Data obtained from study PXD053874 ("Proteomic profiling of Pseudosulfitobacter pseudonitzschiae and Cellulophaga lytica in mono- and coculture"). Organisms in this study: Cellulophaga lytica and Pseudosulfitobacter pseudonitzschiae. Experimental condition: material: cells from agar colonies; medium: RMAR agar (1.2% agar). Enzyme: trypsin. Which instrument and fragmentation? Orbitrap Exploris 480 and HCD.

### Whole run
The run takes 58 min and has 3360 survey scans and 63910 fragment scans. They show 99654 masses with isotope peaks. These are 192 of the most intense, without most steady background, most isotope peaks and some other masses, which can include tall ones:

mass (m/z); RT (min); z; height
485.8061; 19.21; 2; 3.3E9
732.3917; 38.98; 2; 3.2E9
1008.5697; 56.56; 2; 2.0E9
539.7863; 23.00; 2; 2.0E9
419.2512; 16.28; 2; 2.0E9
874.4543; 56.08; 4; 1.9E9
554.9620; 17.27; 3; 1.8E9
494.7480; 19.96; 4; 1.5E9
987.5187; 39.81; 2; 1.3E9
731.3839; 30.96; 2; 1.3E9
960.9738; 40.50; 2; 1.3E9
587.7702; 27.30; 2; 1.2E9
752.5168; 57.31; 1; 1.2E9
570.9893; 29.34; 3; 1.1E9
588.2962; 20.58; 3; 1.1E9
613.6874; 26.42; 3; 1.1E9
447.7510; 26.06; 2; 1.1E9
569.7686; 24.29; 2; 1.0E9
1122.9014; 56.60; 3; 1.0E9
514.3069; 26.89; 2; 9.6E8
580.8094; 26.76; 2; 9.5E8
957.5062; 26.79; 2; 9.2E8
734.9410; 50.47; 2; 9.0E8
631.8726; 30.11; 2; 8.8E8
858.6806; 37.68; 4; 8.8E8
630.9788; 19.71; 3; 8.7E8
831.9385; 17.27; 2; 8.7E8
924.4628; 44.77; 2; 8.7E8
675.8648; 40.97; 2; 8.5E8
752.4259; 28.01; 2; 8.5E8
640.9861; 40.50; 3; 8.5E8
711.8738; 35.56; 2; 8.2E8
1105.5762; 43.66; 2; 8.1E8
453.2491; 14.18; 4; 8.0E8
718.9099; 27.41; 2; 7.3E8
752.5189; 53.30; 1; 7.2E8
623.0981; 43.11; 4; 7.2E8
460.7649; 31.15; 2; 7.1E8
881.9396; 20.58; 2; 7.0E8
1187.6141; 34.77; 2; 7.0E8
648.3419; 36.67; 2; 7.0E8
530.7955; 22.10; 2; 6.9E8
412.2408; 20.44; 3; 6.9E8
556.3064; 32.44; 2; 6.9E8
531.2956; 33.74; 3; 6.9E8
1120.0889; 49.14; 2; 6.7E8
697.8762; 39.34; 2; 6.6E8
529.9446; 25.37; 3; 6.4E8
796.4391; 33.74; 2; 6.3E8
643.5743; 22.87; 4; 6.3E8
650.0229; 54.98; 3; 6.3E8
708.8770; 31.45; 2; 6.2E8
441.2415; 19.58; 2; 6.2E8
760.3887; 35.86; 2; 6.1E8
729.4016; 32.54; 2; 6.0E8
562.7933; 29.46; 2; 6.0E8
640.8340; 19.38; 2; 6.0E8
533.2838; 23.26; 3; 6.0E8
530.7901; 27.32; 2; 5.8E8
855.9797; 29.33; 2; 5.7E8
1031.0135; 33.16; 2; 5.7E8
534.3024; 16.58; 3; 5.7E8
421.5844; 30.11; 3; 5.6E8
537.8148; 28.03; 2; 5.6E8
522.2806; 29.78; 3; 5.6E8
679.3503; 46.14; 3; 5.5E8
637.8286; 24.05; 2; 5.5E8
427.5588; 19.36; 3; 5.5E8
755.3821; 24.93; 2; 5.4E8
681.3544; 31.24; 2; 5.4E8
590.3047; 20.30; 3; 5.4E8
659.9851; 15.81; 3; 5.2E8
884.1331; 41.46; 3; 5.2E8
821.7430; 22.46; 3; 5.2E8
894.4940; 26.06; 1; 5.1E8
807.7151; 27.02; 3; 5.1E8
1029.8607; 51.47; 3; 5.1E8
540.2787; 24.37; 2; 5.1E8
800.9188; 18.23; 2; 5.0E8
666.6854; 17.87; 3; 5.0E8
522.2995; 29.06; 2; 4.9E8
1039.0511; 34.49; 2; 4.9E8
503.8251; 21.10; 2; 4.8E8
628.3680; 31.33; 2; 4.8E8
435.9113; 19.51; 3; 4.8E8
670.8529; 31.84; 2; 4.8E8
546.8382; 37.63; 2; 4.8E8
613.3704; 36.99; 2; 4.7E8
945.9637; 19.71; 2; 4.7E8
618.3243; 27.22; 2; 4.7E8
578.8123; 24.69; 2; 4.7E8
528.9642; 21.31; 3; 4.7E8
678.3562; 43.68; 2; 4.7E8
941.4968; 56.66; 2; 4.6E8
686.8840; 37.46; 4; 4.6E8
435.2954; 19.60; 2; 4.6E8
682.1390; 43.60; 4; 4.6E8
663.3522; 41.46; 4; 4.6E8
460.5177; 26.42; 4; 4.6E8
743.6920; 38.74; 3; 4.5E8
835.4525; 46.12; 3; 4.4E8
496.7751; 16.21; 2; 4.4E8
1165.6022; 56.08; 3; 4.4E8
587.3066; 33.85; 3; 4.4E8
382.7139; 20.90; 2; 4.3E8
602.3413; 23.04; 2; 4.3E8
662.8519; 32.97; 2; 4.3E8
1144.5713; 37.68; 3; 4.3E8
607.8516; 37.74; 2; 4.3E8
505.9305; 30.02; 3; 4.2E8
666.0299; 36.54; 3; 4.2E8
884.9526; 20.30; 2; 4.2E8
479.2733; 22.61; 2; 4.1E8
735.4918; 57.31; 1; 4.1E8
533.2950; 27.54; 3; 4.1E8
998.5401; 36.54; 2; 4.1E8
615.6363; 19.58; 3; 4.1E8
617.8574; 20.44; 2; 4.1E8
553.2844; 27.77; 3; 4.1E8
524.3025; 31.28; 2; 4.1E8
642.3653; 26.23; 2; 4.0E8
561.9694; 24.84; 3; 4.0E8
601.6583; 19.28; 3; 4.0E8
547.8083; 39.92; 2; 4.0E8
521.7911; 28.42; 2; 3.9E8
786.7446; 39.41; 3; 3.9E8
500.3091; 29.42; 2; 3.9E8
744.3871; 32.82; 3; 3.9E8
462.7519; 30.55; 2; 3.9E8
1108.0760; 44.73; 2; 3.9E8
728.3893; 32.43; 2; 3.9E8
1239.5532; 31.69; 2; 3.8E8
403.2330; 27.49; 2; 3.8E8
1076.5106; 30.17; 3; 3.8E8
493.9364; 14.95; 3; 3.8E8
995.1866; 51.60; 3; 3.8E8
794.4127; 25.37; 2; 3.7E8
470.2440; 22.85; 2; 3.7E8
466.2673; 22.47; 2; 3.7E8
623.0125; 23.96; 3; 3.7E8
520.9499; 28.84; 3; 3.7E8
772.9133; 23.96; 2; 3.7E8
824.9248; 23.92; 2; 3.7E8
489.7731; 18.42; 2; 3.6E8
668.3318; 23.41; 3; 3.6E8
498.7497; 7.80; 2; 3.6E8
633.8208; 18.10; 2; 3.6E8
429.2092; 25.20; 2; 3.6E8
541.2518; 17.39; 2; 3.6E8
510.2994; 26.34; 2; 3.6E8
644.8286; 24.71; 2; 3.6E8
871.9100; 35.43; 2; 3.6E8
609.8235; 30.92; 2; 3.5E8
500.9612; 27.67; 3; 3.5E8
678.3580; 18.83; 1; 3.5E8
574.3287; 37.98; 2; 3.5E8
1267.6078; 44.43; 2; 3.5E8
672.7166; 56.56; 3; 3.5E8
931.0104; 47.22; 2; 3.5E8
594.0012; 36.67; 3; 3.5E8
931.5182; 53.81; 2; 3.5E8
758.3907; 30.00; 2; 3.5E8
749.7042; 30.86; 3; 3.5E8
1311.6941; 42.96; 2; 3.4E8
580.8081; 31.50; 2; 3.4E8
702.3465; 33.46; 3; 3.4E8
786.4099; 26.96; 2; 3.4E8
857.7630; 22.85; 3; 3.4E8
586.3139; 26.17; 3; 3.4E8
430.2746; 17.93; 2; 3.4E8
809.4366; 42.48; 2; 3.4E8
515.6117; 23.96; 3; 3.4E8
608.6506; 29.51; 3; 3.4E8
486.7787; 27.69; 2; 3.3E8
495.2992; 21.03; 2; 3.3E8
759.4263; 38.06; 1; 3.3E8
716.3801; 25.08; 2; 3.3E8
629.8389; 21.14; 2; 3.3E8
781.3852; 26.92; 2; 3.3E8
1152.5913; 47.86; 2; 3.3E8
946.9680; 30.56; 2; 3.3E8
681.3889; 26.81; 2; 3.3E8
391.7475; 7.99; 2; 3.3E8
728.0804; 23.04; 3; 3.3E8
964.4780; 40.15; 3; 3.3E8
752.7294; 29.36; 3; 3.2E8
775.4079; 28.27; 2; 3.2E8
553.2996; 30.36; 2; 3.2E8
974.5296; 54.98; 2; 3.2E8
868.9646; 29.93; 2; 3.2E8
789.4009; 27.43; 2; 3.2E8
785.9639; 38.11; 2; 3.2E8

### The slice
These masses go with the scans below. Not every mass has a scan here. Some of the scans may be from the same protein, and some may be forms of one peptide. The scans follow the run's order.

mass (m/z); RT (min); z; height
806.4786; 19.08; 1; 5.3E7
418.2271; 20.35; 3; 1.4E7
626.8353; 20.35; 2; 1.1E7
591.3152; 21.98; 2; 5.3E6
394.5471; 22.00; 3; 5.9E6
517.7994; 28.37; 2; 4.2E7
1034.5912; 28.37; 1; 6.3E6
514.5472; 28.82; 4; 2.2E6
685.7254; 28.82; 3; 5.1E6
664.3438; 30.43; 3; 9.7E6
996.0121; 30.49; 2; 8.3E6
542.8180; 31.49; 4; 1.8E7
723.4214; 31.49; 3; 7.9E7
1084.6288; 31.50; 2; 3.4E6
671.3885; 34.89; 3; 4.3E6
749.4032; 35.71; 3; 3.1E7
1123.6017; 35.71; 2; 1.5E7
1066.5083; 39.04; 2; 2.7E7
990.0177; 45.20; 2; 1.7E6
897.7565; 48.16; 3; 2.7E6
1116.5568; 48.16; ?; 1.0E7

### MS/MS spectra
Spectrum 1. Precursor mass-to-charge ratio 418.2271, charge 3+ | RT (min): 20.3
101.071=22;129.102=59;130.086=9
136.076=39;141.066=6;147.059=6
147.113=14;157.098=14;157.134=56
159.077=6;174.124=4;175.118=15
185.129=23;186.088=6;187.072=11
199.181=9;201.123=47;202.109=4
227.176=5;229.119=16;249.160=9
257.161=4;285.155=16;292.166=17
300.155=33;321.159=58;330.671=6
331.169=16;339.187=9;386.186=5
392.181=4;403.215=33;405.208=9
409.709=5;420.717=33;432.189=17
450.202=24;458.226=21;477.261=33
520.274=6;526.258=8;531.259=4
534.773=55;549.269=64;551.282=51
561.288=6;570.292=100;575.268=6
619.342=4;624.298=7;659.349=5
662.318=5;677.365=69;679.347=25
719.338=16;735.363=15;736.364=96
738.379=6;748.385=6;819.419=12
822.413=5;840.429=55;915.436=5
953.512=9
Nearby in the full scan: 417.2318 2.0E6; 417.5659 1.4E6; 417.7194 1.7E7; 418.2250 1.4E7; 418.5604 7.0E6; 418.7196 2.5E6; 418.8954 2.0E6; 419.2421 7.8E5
What each peak is: 570.292 [y9++]; 677.365 [y5]; 549.269 [y4]; 129.102 [y1-H2O]; 321.159 [y2]; 157.134 [a2]; 534.773 [y8++]; 840.429 [y6]; 201.123 [internal-DL-CO]; 136.076 [imm(Y)]; 420.717 [y6++]; 300.155 [b3]; 477.261 [y7++]; 450.202 [y3]; 185.129 [b2]; 432.189 [y3-H2O]; 292.166 [internal-YK]; 229.119 [internal-DL]; 147.113 [y1]; 187.072 [internal-AD]; 953.512 [y7]; 130.086 [y1-NH3]; 339.187 [y5++]; 526.258 [y8-NH3++]; 561.288 [y9-H2O++]; 520.274 [internal-DLYK]; 159.077 [internal-AD-CO]; 330.671 [y5-NH3++]; 659.349 [y5-H2O]; 822.413 [y6-H2O]; 392.181 [internal-DLY]; 531.259 [y4-H2O]
Best candidate: LADLYKVEC[+71.0371]K
How sure: 0.90
Also possible: none
Source protein: Phosphoglucomutase/phosphomannomutase alpha/beta/alpha domain I (Celly_2561, F0RIN4)

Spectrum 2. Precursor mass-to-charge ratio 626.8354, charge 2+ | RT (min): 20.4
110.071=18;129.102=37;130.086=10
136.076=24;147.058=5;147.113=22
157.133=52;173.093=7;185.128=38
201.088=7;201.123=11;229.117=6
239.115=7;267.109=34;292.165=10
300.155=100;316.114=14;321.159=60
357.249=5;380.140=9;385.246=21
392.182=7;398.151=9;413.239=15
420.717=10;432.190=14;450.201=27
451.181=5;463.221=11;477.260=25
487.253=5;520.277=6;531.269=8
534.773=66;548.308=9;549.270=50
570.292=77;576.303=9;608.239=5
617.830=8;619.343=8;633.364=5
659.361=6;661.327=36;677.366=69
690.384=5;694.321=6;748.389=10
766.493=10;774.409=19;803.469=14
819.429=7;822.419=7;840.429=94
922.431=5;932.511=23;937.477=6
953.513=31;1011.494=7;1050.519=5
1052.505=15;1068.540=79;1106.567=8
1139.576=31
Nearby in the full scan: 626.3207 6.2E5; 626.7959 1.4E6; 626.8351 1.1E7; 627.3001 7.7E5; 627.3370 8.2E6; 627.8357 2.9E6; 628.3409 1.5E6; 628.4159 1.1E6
Same neutral mass as scan 1, in a different charge state and at about the same time. The peaks in common include that scan's y4, y5, y6, y6++, y7, y7++, y8++ and y9++.
What each peak is: 300.155 [b3]; 840.429 [y6]; 1068.540 [y8]; 570.292 [y9++]; 677.366 [y5]; 534.773 [y8++]; 321.159 [y2]; 157.133 [a2]; 549.270 [y4]; 185.128 [b2]; 129.102 [y1-H2O]; 953.513 [y7]; 1139.576 [y9]; 450.201 [y3]; 477.260 [y7++]; 136.076 [imm(Y)]; 932.511 [b8]; 147.113 [y1]; 385.246 [a4]; 413.239 [b4]; 432.190 [y3-H2O]; 803.469 [b7]; 201.123 [internal-DL-CO]; 463.221 [internal-ADLY]; 420.717 [y6++]; 130.086 [y1-NH3]; 292.165 [internal-YK]; 548.308 [a5]; 576.303 [b5]; 617.830 [parent-H2O++]; 822.419 [y6-H2O]; 392.182 [internal-DLY]; 229.117 [internal-DL]; 520.277 [internal-DLYK]; 1050.519 [y8-H2O]
Best candidate: LADLYKVEC[+71.0371]K
How sure: 0.90
Also possible: none
Source protein: Phosphoglucomutase/phosphomannomutase alpha/beta/alpha domain I (Celly_2561, F0RIN4)

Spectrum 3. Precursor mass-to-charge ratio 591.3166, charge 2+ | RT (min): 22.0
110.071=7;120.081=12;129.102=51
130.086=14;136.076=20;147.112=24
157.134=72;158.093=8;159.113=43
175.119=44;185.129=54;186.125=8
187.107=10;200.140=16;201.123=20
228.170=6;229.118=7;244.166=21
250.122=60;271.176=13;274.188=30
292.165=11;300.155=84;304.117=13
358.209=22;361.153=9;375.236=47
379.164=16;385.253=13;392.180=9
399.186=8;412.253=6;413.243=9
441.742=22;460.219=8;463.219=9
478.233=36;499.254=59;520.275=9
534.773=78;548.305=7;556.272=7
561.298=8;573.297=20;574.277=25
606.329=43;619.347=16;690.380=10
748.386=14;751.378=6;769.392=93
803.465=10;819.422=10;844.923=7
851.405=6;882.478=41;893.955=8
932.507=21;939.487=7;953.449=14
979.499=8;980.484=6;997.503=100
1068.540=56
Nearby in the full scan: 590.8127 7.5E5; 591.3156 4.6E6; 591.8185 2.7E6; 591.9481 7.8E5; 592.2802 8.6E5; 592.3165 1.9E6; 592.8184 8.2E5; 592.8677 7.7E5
Compared with scan 2, the neutral mass is about 71.04 Da lighter. Shared peaks include that scan's b2, b3, b4, b7, b8 and y1. Moved by the same mass: scan 2's y2 to 250.122, y3 to 379.164, y4 to 478.233, y5 to 606.329, y6 to 769.392.
What each peak is: 997.503 [y8]; 769.392 [y6]; 300.155 [b3]; 534.773 [y9++]; 157.134 [a2]; 250.122 [y2]; 499.254 [y8++]; 1068.540 [y9]; 185.129 [b2]; 129.102 [y1-H2O]; 606.329 [y5]; 882.478 [y7]; 478.233 [y4]; 147.112 [y1]; 441.742 [y7++]; 932.507 [b8]; 201.123 [internal-DL-CO]; 136.076 [imm(Y)]; 379.164 [y3]; 130.086 [y1-NH3]; 292.165 [internal-YK]; 803.465 [b7]; 520.275 [internal-DLYK]; 361.153 [y3-H2O]; 413.243 [b4]; 392.180 [internal-DLY]; 463.219 [internal-ADLY]; 460.219 [y4-H2O]; 979.499 [y8-H2O]; 229.118 [internal-DL]; 751.378 [y6-H2O]; 980.484 [y8-NH3]; 228.170 [internal-KV]
Best candidate: LADLYKVECK
How sure: 0.90
Also possible: none
Source protein: Phosphoglucomutase/phosphomannomutase alpha/beta/alpha domain I (Celly_2561, F0RIN4)

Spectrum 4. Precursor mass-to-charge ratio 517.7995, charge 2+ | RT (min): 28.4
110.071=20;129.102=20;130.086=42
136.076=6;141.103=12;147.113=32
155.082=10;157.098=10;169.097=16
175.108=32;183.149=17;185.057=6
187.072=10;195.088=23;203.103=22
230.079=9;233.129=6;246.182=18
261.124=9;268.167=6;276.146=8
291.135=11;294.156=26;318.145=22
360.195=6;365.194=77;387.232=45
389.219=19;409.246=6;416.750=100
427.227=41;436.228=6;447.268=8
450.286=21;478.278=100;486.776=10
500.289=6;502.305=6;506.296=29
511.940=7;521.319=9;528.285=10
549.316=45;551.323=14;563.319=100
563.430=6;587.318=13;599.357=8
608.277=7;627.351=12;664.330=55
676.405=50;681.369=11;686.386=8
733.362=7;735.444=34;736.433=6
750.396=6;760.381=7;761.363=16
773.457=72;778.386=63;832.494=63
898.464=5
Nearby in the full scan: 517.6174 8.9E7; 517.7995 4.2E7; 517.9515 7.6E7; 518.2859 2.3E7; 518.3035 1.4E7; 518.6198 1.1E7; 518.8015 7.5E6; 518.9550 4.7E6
What each peak is: 416.750 [y8++]; 832.494 [y8]; 130.086 [y1-NH3]; 735.444 [y7]; 147.113 [y1]; 175.108 [a2]; 203.103 [b2]; 129.102 [y1-H2O]; 246.182 [y2]; 551.323 [y5]; 587.318 [internal-PALSFA]
Best candidate: TTPALSFAVK
How sure: 0.99
Also possible: none
Source protein: Phosphoglucomutase/phosphomannomutase alpha/beta/alpha domain I (Celly_2561, F0RIN4)
Apparently also in the isolation window: HGVAIADNPLGPYVK [z=3] - 195.088 [b2]; 294.156 [b3]; 365.194 [b4]; 409.246 [y3]; 478.278 [b5]; 506.296 [y4]; 549.316 [b6]; 563.319 [y5]; 676.405 [y6]; 773.457 [y7]; 778.386 [b8]

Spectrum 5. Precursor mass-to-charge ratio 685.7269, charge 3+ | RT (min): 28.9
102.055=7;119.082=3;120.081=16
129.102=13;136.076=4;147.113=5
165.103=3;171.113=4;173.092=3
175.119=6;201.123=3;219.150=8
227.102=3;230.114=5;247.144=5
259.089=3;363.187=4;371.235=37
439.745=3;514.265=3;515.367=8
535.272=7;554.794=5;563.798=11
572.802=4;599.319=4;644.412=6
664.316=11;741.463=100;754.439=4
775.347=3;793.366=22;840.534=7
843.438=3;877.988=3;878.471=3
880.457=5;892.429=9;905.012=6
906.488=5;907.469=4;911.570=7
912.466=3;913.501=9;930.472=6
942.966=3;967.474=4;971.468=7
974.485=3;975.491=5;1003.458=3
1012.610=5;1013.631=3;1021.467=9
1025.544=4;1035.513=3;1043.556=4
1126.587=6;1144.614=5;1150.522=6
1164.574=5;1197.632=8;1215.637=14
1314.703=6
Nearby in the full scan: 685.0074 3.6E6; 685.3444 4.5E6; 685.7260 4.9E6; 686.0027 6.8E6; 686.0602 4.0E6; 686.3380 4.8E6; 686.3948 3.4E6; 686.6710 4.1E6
What each peak is: 741.463 [y6]; 371.235 [y6++]; 120.081 [imm(F)]; 1215.637 [b12]; 563.798 [b11-H2O++]; 515.367 [y4]; 1197.632 [b12-H2O]; 219.150 [a2]; 911.570 [y8]; 840.534 [y7]; 102.055 [imm(E)]; 930.472 [b9]; 905.012 [y17++]; 644.412 [y5]; 175.119 [y1]; 1126.587 [b11-H2O]; 1314.703 [b13]; 1012.610 [y9]; 247.144 [b2]; 1144.614 [b11]; 1043.556 [b10]; 572.802 [b11++]; 1025.544 [b10-H2O]; 599.319 [b12-H2O++]; 754.439 [y14++]; 171.113 [internal-AV]; 173.092 [internal-TA]; 227.102 [internal-PE]; 843.438 [b8]; 201.123 [internal-SL]; 912.466 [b9-H2O]
Best candidate: VFTSLHGTSITAVPEVLKR
How sure: 0.99
Also possible: none
Source protein: Phosphoglucomutase/phosphomannomutase alpha/beta/alpha domain I (Celly_2561, F0RIN4)

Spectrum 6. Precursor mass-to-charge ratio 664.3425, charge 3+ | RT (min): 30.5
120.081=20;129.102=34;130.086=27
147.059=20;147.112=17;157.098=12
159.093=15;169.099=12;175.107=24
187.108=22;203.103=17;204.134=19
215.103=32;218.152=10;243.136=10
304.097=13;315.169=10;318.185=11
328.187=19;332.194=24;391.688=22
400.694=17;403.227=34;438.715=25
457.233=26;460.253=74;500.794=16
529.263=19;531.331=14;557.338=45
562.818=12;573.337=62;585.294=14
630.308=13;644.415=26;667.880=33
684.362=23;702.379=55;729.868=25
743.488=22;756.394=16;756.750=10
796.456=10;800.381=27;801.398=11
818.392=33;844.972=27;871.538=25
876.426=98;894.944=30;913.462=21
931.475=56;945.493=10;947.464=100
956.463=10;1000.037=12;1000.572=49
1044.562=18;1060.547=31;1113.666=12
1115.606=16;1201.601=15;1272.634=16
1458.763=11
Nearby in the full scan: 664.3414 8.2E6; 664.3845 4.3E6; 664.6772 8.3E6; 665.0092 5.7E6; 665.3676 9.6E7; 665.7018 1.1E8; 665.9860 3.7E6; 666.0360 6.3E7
What each peak is: 947.464 [y9]; 876.426 [y8]; 460.253 [y5]; 573.337 [y6]; 931.475 [b9]; 702.379 [y7]; 129.102 [y1-H2O]; 403.227 [y4]; 818.392 [b8]; 1060.547 [y10]; 800.381 [b8-H2O]; 130.086 [y1-NH3]; 457.233 [b9-H2O++]; 438.715 [y8++]; 332.194 [y3]; 684.362 [y7-H2O]; 913.462 [b9-H2O]; 529.263 [b5]; 1044.562 [b10]; 147.112 [y1]; 400.694 [b8-H2O++]; 1115.606 [b11]; 304.097 [internal-C[+71.0371]E]; 630.308 [b6]; 218.152 [y2]; 315.169 [y3-NH3]; 243.136 [internal-EI]
Best candidate: DKDAVTSTLLAC[+71.0371]EIGANAK
How sure: 0.90
Also possible: none
Source protein: Phosphoglucomutase/phosphomannomutase alpha/beta/alpha domain I (Celly_2561, F0RIN4)

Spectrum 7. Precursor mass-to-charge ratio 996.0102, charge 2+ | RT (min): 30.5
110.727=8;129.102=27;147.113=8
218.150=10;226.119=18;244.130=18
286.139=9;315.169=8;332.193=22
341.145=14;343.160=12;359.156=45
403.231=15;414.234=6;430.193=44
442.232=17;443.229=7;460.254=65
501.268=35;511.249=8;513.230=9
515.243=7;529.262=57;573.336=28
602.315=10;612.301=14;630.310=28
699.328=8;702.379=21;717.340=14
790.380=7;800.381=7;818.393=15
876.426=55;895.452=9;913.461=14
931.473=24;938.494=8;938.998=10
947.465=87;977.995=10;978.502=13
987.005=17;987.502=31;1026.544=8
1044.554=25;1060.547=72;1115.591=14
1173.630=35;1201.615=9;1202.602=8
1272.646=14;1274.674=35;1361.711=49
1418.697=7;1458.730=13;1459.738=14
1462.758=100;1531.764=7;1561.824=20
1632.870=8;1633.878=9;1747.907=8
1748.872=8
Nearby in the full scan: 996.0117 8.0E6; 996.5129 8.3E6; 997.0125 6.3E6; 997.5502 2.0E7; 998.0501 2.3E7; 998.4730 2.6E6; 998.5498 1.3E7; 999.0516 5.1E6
The same neutral mass as scan 6, in a different charge state and at about the same time. Shared peaks include scan 6's y3, y4, y5, y6, y7, y8, y9 and y10.
What each peak is: 1462.758 [y14]; 947.465 [y9]; 1060.547 [y10]; 460.254 [y5]; 529.262 [b5]; 876.426 [y8]; 1361.711 [y13]; 359.156 [b3]; 430.193 [b4]; 501.268 [a5]; 1274.674 [y12]; 1173.630 [y11]; 987.502 [parent-NH3++]; 573.336 [y6]; 630.310 [b6]; 129.102 [y1-H2O]; 1044.554 [b10]; 931.473 [b9]; 332.193 [y3]; 702.379 [y7]; 1561.824 [y15]; 226.119 [b2-H2O]; 244.130 [b2]; 987.005 [parent-H2O++]; 403.231 [y4]; 818.393 [b8]; 717.340 [b7]; 341.145 [b3-H2O]; 1115.591 [b11]; 612.301 [b6-H2O]; 913.461 [b9-H2O]; 218.150 [y2]; 602.315 [a6]; 938.998 [y18++ 13C]; 1633.878 [y16 13C]; 286.139 [internal-DAV]; 315.169 [y3-NH3]; 147.113 [y1]; 511.249 [b5-H2O]; 1026.544 [b10-H2O]; 938.494 [y18++]; 699.328 [b7-H2O]; 1632.870 [y16]; 1531.764 [b14]; 443.229 [y5-NH3]; 800.381 [b8-H2O]; 1418.697 [b13]; 414.234 [internal-KDAV]
Best candidate: DKDAVTSTLLAC[+71.0371]EIGANAK
How sure: 0.90
Also possible: none
Source protein: Phosphoglucomutase/phosphomannomutase alpha/beta/alpha domain I (Celly_2561, F0RIN4)

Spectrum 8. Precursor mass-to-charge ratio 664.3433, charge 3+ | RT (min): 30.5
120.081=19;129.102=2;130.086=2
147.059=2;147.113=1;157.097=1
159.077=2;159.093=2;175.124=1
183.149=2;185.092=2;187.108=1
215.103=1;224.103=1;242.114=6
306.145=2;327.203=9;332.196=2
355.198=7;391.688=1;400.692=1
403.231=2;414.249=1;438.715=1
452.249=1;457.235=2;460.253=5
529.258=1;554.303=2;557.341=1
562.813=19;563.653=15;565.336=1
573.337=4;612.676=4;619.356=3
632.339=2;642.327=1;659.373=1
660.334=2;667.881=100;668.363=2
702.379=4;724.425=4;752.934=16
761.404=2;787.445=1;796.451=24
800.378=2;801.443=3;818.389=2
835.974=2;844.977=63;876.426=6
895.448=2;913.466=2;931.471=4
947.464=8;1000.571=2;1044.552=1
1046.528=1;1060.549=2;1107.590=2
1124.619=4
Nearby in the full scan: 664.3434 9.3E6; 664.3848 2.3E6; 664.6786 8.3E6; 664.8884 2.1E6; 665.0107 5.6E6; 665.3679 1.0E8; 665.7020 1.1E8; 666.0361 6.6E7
The same neutral mass as scan 7, at another charge and at about the same time. Shared peaks include scan 7's y3, y4, y5, y6, y7, y8, y9 and y10.
What each peak is: 947.464 [y9]; 876.426 [y8]; 460.253 [y5]; 573.337 [y6]; 931.471 [b9]; 702.379 [y7]; 1060.549 [y10]; 800.378 [b8-H2O]; 457.235 [b9-H2O++]; 129.102 [y1-H2O]; 818.389 [b8]; 403.231 [y4]; 130.086 [y1-NH3]; 913.466 [b9-H2O]; 332.196 [y3]; 529.258 [b5]; 400.692 [b8-H2O++]; 1044.552 [b10]; 438.715 [y8++]; 147.113 [y1]
Best candidate: DKDAVTSTLLAC[+71.0371]EIGANAK
How sure: 0.90
Also possible: none
Source protein: Phosphoglucomutase/phosphomannomutase alpha/beta/alpha domain I (Celly_2561, F0RIN4)

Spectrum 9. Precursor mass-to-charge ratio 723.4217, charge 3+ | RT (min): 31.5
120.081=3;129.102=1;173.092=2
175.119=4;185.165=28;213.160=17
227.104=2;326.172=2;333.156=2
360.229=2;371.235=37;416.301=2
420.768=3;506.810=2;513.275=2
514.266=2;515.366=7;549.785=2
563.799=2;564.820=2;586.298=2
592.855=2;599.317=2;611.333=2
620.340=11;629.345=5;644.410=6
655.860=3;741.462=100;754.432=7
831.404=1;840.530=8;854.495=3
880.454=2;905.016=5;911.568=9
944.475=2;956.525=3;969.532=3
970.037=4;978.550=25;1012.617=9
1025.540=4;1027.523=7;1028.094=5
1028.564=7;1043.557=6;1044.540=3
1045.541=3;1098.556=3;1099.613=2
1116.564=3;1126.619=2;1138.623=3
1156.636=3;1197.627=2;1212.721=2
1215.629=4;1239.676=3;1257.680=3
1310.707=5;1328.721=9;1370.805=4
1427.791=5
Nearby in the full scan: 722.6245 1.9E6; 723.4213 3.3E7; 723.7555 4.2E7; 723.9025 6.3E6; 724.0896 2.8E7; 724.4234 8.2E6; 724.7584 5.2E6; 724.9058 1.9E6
Compared with scan 5, this peptide measures about 113.08 Da heavier. Shared peaks include that scan's y5, y6, y6++, y7, y8, y9, y14++ and y17++. Moved by the same mass: that scan's b2 to 360.229 (b3 here), b8 to 956.525 (b9 here), b9 to 1043.557 (b10 here), b10 to 1156.636 (b11 here), b11 to 1257.680 (b12 here).
What each peak is: 741.462 [y6]; 371.235 [y6++]; 185.165 [a2]; 978.550 [y18++]; 213.160 [b2]; 620.340 [b12-H2O++]; 1012.617 [y9]; 1328.721 [b13]; 911.568 [y8]; 840.530 [y7]; 754.432 [y14++]; 515.366 [y4]; 1043.557 [b10]; 644.410 [y5]; 1310.707 [b13-H2O]; 905.016 [y17++]; 1427.791 [b14]; 629.345 [b12++]; 175.119 [y1]; 1370.805 [y13]; 970.037 [y18-NH3++]; 1025.540 [b10-H2O]; 854.495 [y16++]; 1156.636 [b11]; 420.768 [y7++]; 120.081 [imm(F)]; 1239.676 [b12-H2O]; 1138.623 [b11-H2O]; 655.860 [b13-H2O++]; 956.525 [b9]; 1257.680 [b12]; 227.104 [internal-PE]; 416.301 [y3]; 1212.721 [y11]; 513.275 [b10-H2O++]; 506.810 [y9++]; 326.172 [internal-VPE]; 173.092 [internal-TA]; 360.229 [b3]
Best candidate: IVFTSLHGTSITAVPEVLKR
How sure: 0.99
Also possible: none
Source protein: Phosphoglucomutase/phosphomannomutase alpha/beta/alpha domain I (Celly_2561, F0RIN4)

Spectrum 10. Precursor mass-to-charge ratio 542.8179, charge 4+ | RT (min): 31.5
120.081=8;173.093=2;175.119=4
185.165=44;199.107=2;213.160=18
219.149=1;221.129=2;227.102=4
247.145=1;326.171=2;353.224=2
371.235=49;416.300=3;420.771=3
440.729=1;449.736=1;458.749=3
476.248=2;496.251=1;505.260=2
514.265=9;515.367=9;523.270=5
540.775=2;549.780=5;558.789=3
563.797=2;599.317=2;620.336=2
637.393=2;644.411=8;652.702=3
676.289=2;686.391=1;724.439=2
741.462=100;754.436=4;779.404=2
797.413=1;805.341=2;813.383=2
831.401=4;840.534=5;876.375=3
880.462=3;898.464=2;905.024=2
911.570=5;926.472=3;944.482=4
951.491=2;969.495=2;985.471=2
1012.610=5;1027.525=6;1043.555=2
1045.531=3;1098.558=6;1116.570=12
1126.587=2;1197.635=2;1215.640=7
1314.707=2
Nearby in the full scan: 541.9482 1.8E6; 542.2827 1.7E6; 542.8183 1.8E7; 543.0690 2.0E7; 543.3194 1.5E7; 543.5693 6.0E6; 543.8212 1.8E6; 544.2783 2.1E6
Same neutral mass as scan 9, in a different charge state and at about the same time. The peaks in common include scan 9's y6, y6++, y7, y7++, y8, y9, y14++ and y17++.
What each peak is: 741.462 [y6]; 371.235 [y6++]; 185.165 [a2]; 213.160 [b2]; 515.367 [y4]; 120.081 [imm(F)]; 644.411 [y5]; 911.570 [y8]; 840.534 [y7]; 1012.610 [y9]; 175.119 [y1]; 227.102 [internal-PE]; 754.436 [y14++]; 420.771 [y7++]; 652.702 [y18+++]; 416.300 [y3]; 199.107 [internal-PE-CO]; 173.093 [internal-TA]; 620.336 [b12-H2O++]; 1043.555 [b10]; 326.171 [internal-VPE]; 724.439 [y6-NH3]; 905.024 [y17++]; 219.149 [internal-VF-CO]; 247.145 [internal-VF]
Best candidate: IVFTSLHGTSITAVPEVLKR
How sure: 0.99
Also possible: none
Source protein: Phosphoglucomutase/phosphomannomutase alpha/beta/alpha domain I (Celly_2561, F0RIN4)

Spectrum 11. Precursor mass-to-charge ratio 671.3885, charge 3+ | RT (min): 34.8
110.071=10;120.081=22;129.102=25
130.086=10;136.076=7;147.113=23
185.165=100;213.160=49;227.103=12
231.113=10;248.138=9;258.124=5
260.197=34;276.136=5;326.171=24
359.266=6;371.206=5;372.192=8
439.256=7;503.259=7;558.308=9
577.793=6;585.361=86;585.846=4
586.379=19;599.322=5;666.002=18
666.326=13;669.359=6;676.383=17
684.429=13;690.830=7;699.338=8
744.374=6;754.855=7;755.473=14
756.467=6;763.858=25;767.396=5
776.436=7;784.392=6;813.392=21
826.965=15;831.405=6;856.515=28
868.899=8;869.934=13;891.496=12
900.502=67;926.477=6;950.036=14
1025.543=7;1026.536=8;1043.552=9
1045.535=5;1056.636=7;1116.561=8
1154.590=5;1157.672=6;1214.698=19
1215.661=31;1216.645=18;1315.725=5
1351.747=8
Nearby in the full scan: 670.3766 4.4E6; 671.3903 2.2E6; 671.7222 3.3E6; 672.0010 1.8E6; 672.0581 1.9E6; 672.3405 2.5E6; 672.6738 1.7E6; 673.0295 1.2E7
Relative to scan 10, the neutral mass is about 156.10 Da lighter. The peaks in common include that scan's b2 and b10. Moved by the same mass: that scan's y3 to 260.197 (y2 here), y4 to 359.266 (y3 here), y6 to 585.361 (y5 here), y7 to 684.429 (y6 here), y8 to 755.473 (y7 here).
What each peak is: 185.165 [a2]; 585.361 [y5]; 900.502 [y17++]; 213.160 [b2]; 260.197 [y2]; 856.515 [y8]; 129.102 [y1-H2O]; 326.171 [internal-VPE]; 147.113 [y1]; 120.081 [imm(F)]; 1214.698 [y12]; 676.383 [y13++]; 826.965 [y16++]; 950.036 [y18++]; 755.473 [y7]; 684.429 [y6]; 227.103 [internal-PE]; 891.496 [y17-H2O++]; 110.071 [imm(H)]; 130.086 [y1-NH3]; 1043.552 [b10]; 1351.747 [y13]; 439.256 [internal-PEVL]; 1056.636 [y10]; 776.436 [y15++]; 1025.543 [b10-H2O]; 1157.672 [y11]; 359.266 [y3]
Best candidate: IVFTSLHGTSITAVPEVLK
How sure: 0.99
Also possible: none
Source protein: Phosphoglucomutase/phosphomannomutase alpha/beta/alpha domain I (Celly_2561, F0RIN4)

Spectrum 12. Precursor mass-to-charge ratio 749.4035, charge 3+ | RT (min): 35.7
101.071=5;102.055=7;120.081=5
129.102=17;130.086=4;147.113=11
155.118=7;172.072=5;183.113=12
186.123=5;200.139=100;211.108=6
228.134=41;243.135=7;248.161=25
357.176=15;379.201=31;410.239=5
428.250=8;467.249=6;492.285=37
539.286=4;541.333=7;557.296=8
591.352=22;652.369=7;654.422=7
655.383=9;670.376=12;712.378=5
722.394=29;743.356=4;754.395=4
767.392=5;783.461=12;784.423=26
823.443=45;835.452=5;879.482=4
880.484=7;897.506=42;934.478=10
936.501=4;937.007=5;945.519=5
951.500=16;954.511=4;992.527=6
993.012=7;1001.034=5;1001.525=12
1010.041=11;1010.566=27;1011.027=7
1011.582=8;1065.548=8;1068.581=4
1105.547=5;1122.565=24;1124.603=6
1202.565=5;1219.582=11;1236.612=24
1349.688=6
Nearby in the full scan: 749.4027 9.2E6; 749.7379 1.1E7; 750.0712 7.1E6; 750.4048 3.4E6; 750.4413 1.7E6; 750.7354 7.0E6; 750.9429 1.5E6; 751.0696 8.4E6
What each peak is: 200.139 [a2]; 823.443 [y7]; 897.506 [b8]; 228.134 [b2]; 492.285 [y4]; 379.201 [y3]; 722.394 [y6]; 784.423 [b7]; 248.161 [y2]; 1122.565 [y10]; 1236.612 [y11]; 591.352 [y5]; 129.102 [y1-H2O]; 951.500 [y8]; 357.176 [b3]; 1001.525 [y18-NH3++]; 147.113 [y1]; 1010.041 [y18++]; 1219.582 [y11-NH3]; 934.478 [y8-NH3]; 655.383 [b6]; 1065.548 [y9]; 428.250 [internal-LEGK]; 102.055 [imm(E)]; 243.135 [internal-LE]; 880.484 [b8-NH3]; 467.249 [y8-H2O++]; 211.108 [b2-NH3]; 1349.688 [y12]; 767.392 [b7-NH3]; 172.072 [internal-NG]; 1105.547 [y10-NH3]; 945.519 [y17++]; 937.007 [y17-NH3++]; 1001.034 [y18-H2O++]; 101.071 [imm(Q)]; 186.123 [internal-GK]; 712.378 [b13++]; 754.395 [b14-NH3++]; 936.501 [y17-H2O++]; 130.086 [y1-NH3]
Best candidate: NLEGKLELLNGNQTMVLMTK
How sure: 0.99
Also possible: none
Source protein: Phosphoglucomutase/phosphomannomutase alpha/beta/alpha domain I (Celly_2561, F0RIN4)

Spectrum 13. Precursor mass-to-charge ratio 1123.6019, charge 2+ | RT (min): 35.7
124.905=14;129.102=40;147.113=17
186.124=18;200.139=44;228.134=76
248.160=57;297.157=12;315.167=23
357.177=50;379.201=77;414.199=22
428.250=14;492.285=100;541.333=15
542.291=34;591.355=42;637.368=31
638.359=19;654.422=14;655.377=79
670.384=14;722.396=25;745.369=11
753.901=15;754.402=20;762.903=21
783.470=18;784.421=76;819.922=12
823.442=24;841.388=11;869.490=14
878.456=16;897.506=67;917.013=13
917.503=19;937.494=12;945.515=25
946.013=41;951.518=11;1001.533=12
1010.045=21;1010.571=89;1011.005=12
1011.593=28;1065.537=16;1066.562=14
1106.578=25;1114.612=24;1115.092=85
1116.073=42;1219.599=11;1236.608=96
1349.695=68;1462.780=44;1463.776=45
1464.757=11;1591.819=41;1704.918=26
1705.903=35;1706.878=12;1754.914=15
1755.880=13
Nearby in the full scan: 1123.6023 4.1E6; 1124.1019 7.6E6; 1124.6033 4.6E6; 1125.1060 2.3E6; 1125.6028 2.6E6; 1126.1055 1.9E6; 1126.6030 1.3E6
The same neutral mass as scan 12, in a different charge state and at about the same time. Shared peaks include scan 12's y5, y6, y7, y9, y11, y12, y17++ and y18++.
What each peak is: 492.285 [y4]; 1236.608 [y11]; 1115.092 [parent-NH3++]; 655.377 [b6]; 379.201 [y3]; 228.134 [b2]; 784.421 [b7]; 1349.695 [y12]; 897.506 [b8]; 248.160 [y2]; 357.177 [b3]; 1463.776 [y13 13C]; 200.139 [a2]; 1462.780 [y13]; 591.355 [y5]; 946.013 [y17++ 13C]; 1591.819 [y14]; 129.102 [y1-H2O]; 542.291 [b5]; 637.368 [b6-H2O]; 1704.918 [y15]; 945.515 [y17++]; 722.396 [y6]; 823.442 [y7]; 315.167 [internal-EGK]; 414.199 [b4]; 1010.045 [y18++]; 762.903 [b14++]; 754.402 [b14-H2O++ 13C]; 186.124 [internal-GK]; 147.113 [y1]; 1065.537 [y9]; 753.901 [b14-H2O++]; 1754.914 [b16]; 428.250 [internal-LEGK]; 297.157 [internal-EGK-H2O]
Best candidate: NLEGKLELLNGNQTMVLMTK
How sure: 0.99
Also possible: none
Source protein: Phosphoglucomutase/phosphomannomutase alpha/beta/alpha domain I (Celly_2561, F0RIN4)

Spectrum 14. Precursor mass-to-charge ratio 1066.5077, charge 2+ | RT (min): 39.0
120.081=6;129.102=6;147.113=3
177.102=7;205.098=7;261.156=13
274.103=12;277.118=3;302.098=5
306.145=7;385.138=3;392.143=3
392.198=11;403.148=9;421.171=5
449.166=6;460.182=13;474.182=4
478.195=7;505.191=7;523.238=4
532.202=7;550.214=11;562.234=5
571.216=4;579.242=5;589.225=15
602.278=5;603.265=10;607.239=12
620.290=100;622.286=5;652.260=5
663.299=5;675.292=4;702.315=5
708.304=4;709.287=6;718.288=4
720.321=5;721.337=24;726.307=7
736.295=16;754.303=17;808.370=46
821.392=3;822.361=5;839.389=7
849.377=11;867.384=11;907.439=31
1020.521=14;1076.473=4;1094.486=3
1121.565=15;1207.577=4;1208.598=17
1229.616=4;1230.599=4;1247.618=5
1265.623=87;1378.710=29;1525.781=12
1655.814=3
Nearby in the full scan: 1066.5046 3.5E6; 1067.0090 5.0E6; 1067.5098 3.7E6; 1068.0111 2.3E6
What each peak is: 620.290 [y5]; 1265.623 [y12]; 808.370 [y7]; 907.439 [y8]; 1378.710 [y13]; 721.337 [y6]; 1208.598 [y11]; 754.303 [b7]; 736.295 [b7-H2O]; 589.225 [b6-H2O]; 1121.565 [y10]; 1020.521 [y9]; 261.156 [y2]; 460.182 [b5-H2O]; 607.239 [b6]; 1525.781 [y14]; 274.103 [internal-TGD]; 849.377 [b8-H2O]; 392.198 [y3]; 867.384 [b8]; 603.265 [y5-NH3]; 403.148 [internal-TGDE]; 478.195 [b5]; 177.102 [a2]; 839.389 [a8]; 205.098 [b2]; 726.307 [a7]; 306.145 [b3]; 120.081 [imm(F)]; 449.166 [internal-GDEF]; 129.102 [y1-H2O]; 579.242 [a6]; 302.098 [internal-GDE]; 1247.618 [y12-H2O]; 421.171 [internal-FTGD]; 474.182 [internal-PMMN]; 523.238 [y4]; 1207.577 [b12-H2O]; 277.118 [internal-EF]; 147.113 [y1]; 1094.486 [b11-H2O]; 392.143 [internal-DEF]
Best candidate: GFTGDEFIGSTIVSTPMMNK
How sure: 0.99
Also possible: none
Source protein: Phosphoglucomutase/phosphomannomutase alpha/beta/alpha domain I (Celly_2561, F0RIN4)

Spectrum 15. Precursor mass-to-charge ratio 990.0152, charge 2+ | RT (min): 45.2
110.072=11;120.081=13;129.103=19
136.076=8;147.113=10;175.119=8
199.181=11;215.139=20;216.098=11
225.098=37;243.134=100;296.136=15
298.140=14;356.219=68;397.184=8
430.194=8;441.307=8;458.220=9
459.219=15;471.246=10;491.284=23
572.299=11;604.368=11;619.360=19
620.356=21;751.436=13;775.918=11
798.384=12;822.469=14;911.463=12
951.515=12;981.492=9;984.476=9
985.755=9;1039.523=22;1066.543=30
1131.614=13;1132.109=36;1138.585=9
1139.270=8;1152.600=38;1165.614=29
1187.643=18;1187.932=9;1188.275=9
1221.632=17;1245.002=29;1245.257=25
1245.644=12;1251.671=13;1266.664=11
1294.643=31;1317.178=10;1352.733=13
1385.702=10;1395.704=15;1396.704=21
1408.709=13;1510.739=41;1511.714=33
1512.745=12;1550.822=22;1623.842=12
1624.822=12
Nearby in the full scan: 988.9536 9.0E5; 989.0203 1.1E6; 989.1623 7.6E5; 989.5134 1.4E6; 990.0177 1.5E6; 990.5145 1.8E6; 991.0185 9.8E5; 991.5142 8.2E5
What each peak is: 243.134 [b2]; 356.219 [b3]; 1510.739 [y14]; 1294.643 [y12]; 1066.543 [y10]; 1165.614 [y11]; 491.284 [y5]; 1396.704 [y13 13C]; 215.139 [a2]; 129.103 [y1-H2O]; 1395.704 [y13]; 822.469 [y8]; 751.436 [y7]; 120.081 [imm(F)]; 951.515 [y9]; 604.368 [y6]; 471.246 [internal-ELID]; 147.113 [y1]
Best candidate: IELIDTEVDEAFLSASVK
How sure: 0.99
Also possible: none
Source protein: Phosphoglucomutase/phosphomannomutase alpha/beta/alpha domain I (Celly_2561, F0RIN4)

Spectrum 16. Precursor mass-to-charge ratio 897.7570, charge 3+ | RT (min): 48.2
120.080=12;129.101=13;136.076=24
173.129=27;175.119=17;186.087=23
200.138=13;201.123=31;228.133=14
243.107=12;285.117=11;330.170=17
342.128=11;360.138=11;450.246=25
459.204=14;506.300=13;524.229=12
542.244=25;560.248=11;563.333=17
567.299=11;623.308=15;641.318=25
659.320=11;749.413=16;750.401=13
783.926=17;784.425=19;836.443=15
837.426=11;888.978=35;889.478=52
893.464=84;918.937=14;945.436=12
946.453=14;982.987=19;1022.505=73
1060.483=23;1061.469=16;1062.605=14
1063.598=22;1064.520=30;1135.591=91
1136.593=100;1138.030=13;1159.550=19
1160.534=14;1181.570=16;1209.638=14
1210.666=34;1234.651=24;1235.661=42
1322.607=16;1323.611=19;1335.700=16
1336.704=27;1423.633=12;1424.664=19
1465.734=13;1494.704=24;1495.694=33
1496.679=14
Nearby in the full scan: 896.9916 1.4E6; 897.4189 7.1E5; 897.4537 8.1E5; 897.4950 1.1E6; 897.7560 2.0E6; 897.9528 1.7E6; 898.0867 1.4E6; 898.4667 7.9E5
What each peak is: 136.076 [imm(Y)]; 1494.704 [y12]; 186.087 [b2]; 1060.483 [y8]; 1159.550 [y9]; 1323.611 [y10 13C]; 1322.607 [y10]; 129.101 [y1-H2O]; 1423.633 [y11]; 120.080 [imm(F)]; 945.436 [y7]; 243.107 [b3]
Best candidate: ANGSSFYQDLIATYVDC[+71.0371]GFYKEK via the M+1 peak
How sure: 0.90
Also possible: none
Source protein: Phosphoglucomutase/phosphomannomutase alpha/beta/alpha domain I (Celly_2561, F0RIN4)

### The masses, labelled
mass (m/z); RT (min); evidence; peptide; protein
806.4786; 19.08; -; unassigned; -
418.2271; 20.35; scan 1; LADLYKVEC[+71.0371]K; Phosphoglucomutase/phosphomannomutase alpha/beta/alpha domain I (F0RIN4)
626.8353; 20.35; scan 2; LADLYKVEC[+71.0371]K; Phosphoglucomutase/phosphomannomutase alpha/beta/alpha domain I (F0RIN4)
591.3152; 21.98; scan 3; LADLYKVECK; Phosphoglucomutase/phosphomannomutase alpha/beta/alpha domain I (F0RIN4)
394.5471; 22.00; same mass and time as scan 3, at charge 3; LADLYKVECK; Phosphoglucomutase/phosphomannomutase alpha/beta/alpha domain I (F0RIN4)
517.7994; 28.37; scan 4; TTPALSFAVK; Phosphoglucomutase/phosphomannomutase alpha/beta/alpha domain I (F0RIN4)
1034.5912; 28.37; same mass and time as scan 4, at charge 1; TTPALSFAVK; Phosphoglucomutase/phosphomannomutase alpha/beta/alpha domain I (F0RIN4)
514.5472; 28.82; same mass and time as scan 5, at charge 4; VFTSLHGTSITAVPEVLKR; Phosphoglucomutase/phosphomannomutase alpha/beta/alpha domain I (F0RIN4)
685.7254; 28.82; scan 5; VFTSLHGTSITAVPEVLKR; Phosphoglucomutase/phosphomannomutase alpha/beta/alpha domain I (F0RIN4)
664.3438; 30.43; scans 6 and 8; DKDAVTSTLLAC[+71.0371]EIGANAK; Phosphoglucomutase/phosphomannomutase alpha/beta/alpha domain I (F0RIN4)
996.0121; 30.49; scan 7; DKDAVTSTLLAC[+71.0371]EIGANAK; Phosphoglucomutase/phosphomannomutase alpha/beta/alpha domain I (F0RIN4)
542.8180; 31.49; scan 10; IVFTSLHGTSITAVPEVLKR; Phosphoglucomutase/phosphomannomutase alpha/beta/alpha domain I (F0RIN4)
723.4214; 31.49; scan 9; IVFTSLHGTSITAVPEVLKR; Phosphoglucomutase/phosphomannomutase alpha/beta/alpha domain I (F0RIN4)
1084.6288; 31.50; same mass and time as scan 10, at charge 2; IVFTSLHGTSITAVPEVLKR; Phosphoglucomutase/phosphomannomutase alpha/beta/alpha domain I (F0RIN4)
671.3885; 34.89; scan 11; IVFTSLHGTSITAVPEVLK; Phosphoglucomutase/phosphomannomutase alpha/beta/alpha domain I (F0RIN4)
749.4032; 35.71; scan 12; NLEGKLELLNGNQTMVLMTK; Phosphoglucomutase/phosphomannomutase alpha/beta/alpha domain I (F0RIN4)
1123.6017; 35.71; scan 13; NLEGKLELLNGNQTMVLMTK; Phosphoglucomutase/phosphomannomutase alpha/beta/alpha domain I (F0RIN4)
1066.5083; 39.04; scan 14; GFTGDEFIGSTIVSTPMMNK; Phosphoglucomutase/phosphomannomutase alpha/beta/alpha domain I (F0RIN4)
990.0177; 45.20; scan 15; IELIDTEVDEAFLSASVK; Phosphoglucomutase/phosphomannomutase alpha/beta/alpha domain I (F0RIN4)
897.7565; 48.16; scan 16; ANGSSFYQDLIATYVDC[+71.0371]GFYKEK via the M+1 peak; Phosphoglucomutase/phosphomannomutase alpha/beta/alpha domain I (F0RIN4)
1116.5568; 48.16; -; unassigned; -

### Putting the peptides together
- Scans 1, 2, 3, 4, 5, 6, 7, 8, 9, 10, 11, 12, 13, 14, 15 and 16: 10 peptides of Phosphoglucomutase/phosphomannomutase alpha/beta/alpha domain I (Celly_2561, F0RIN4). These scans cover residues 124-133, 194-211, 225-244, 308-327, 337-366 and 405-446 of its 569 residues.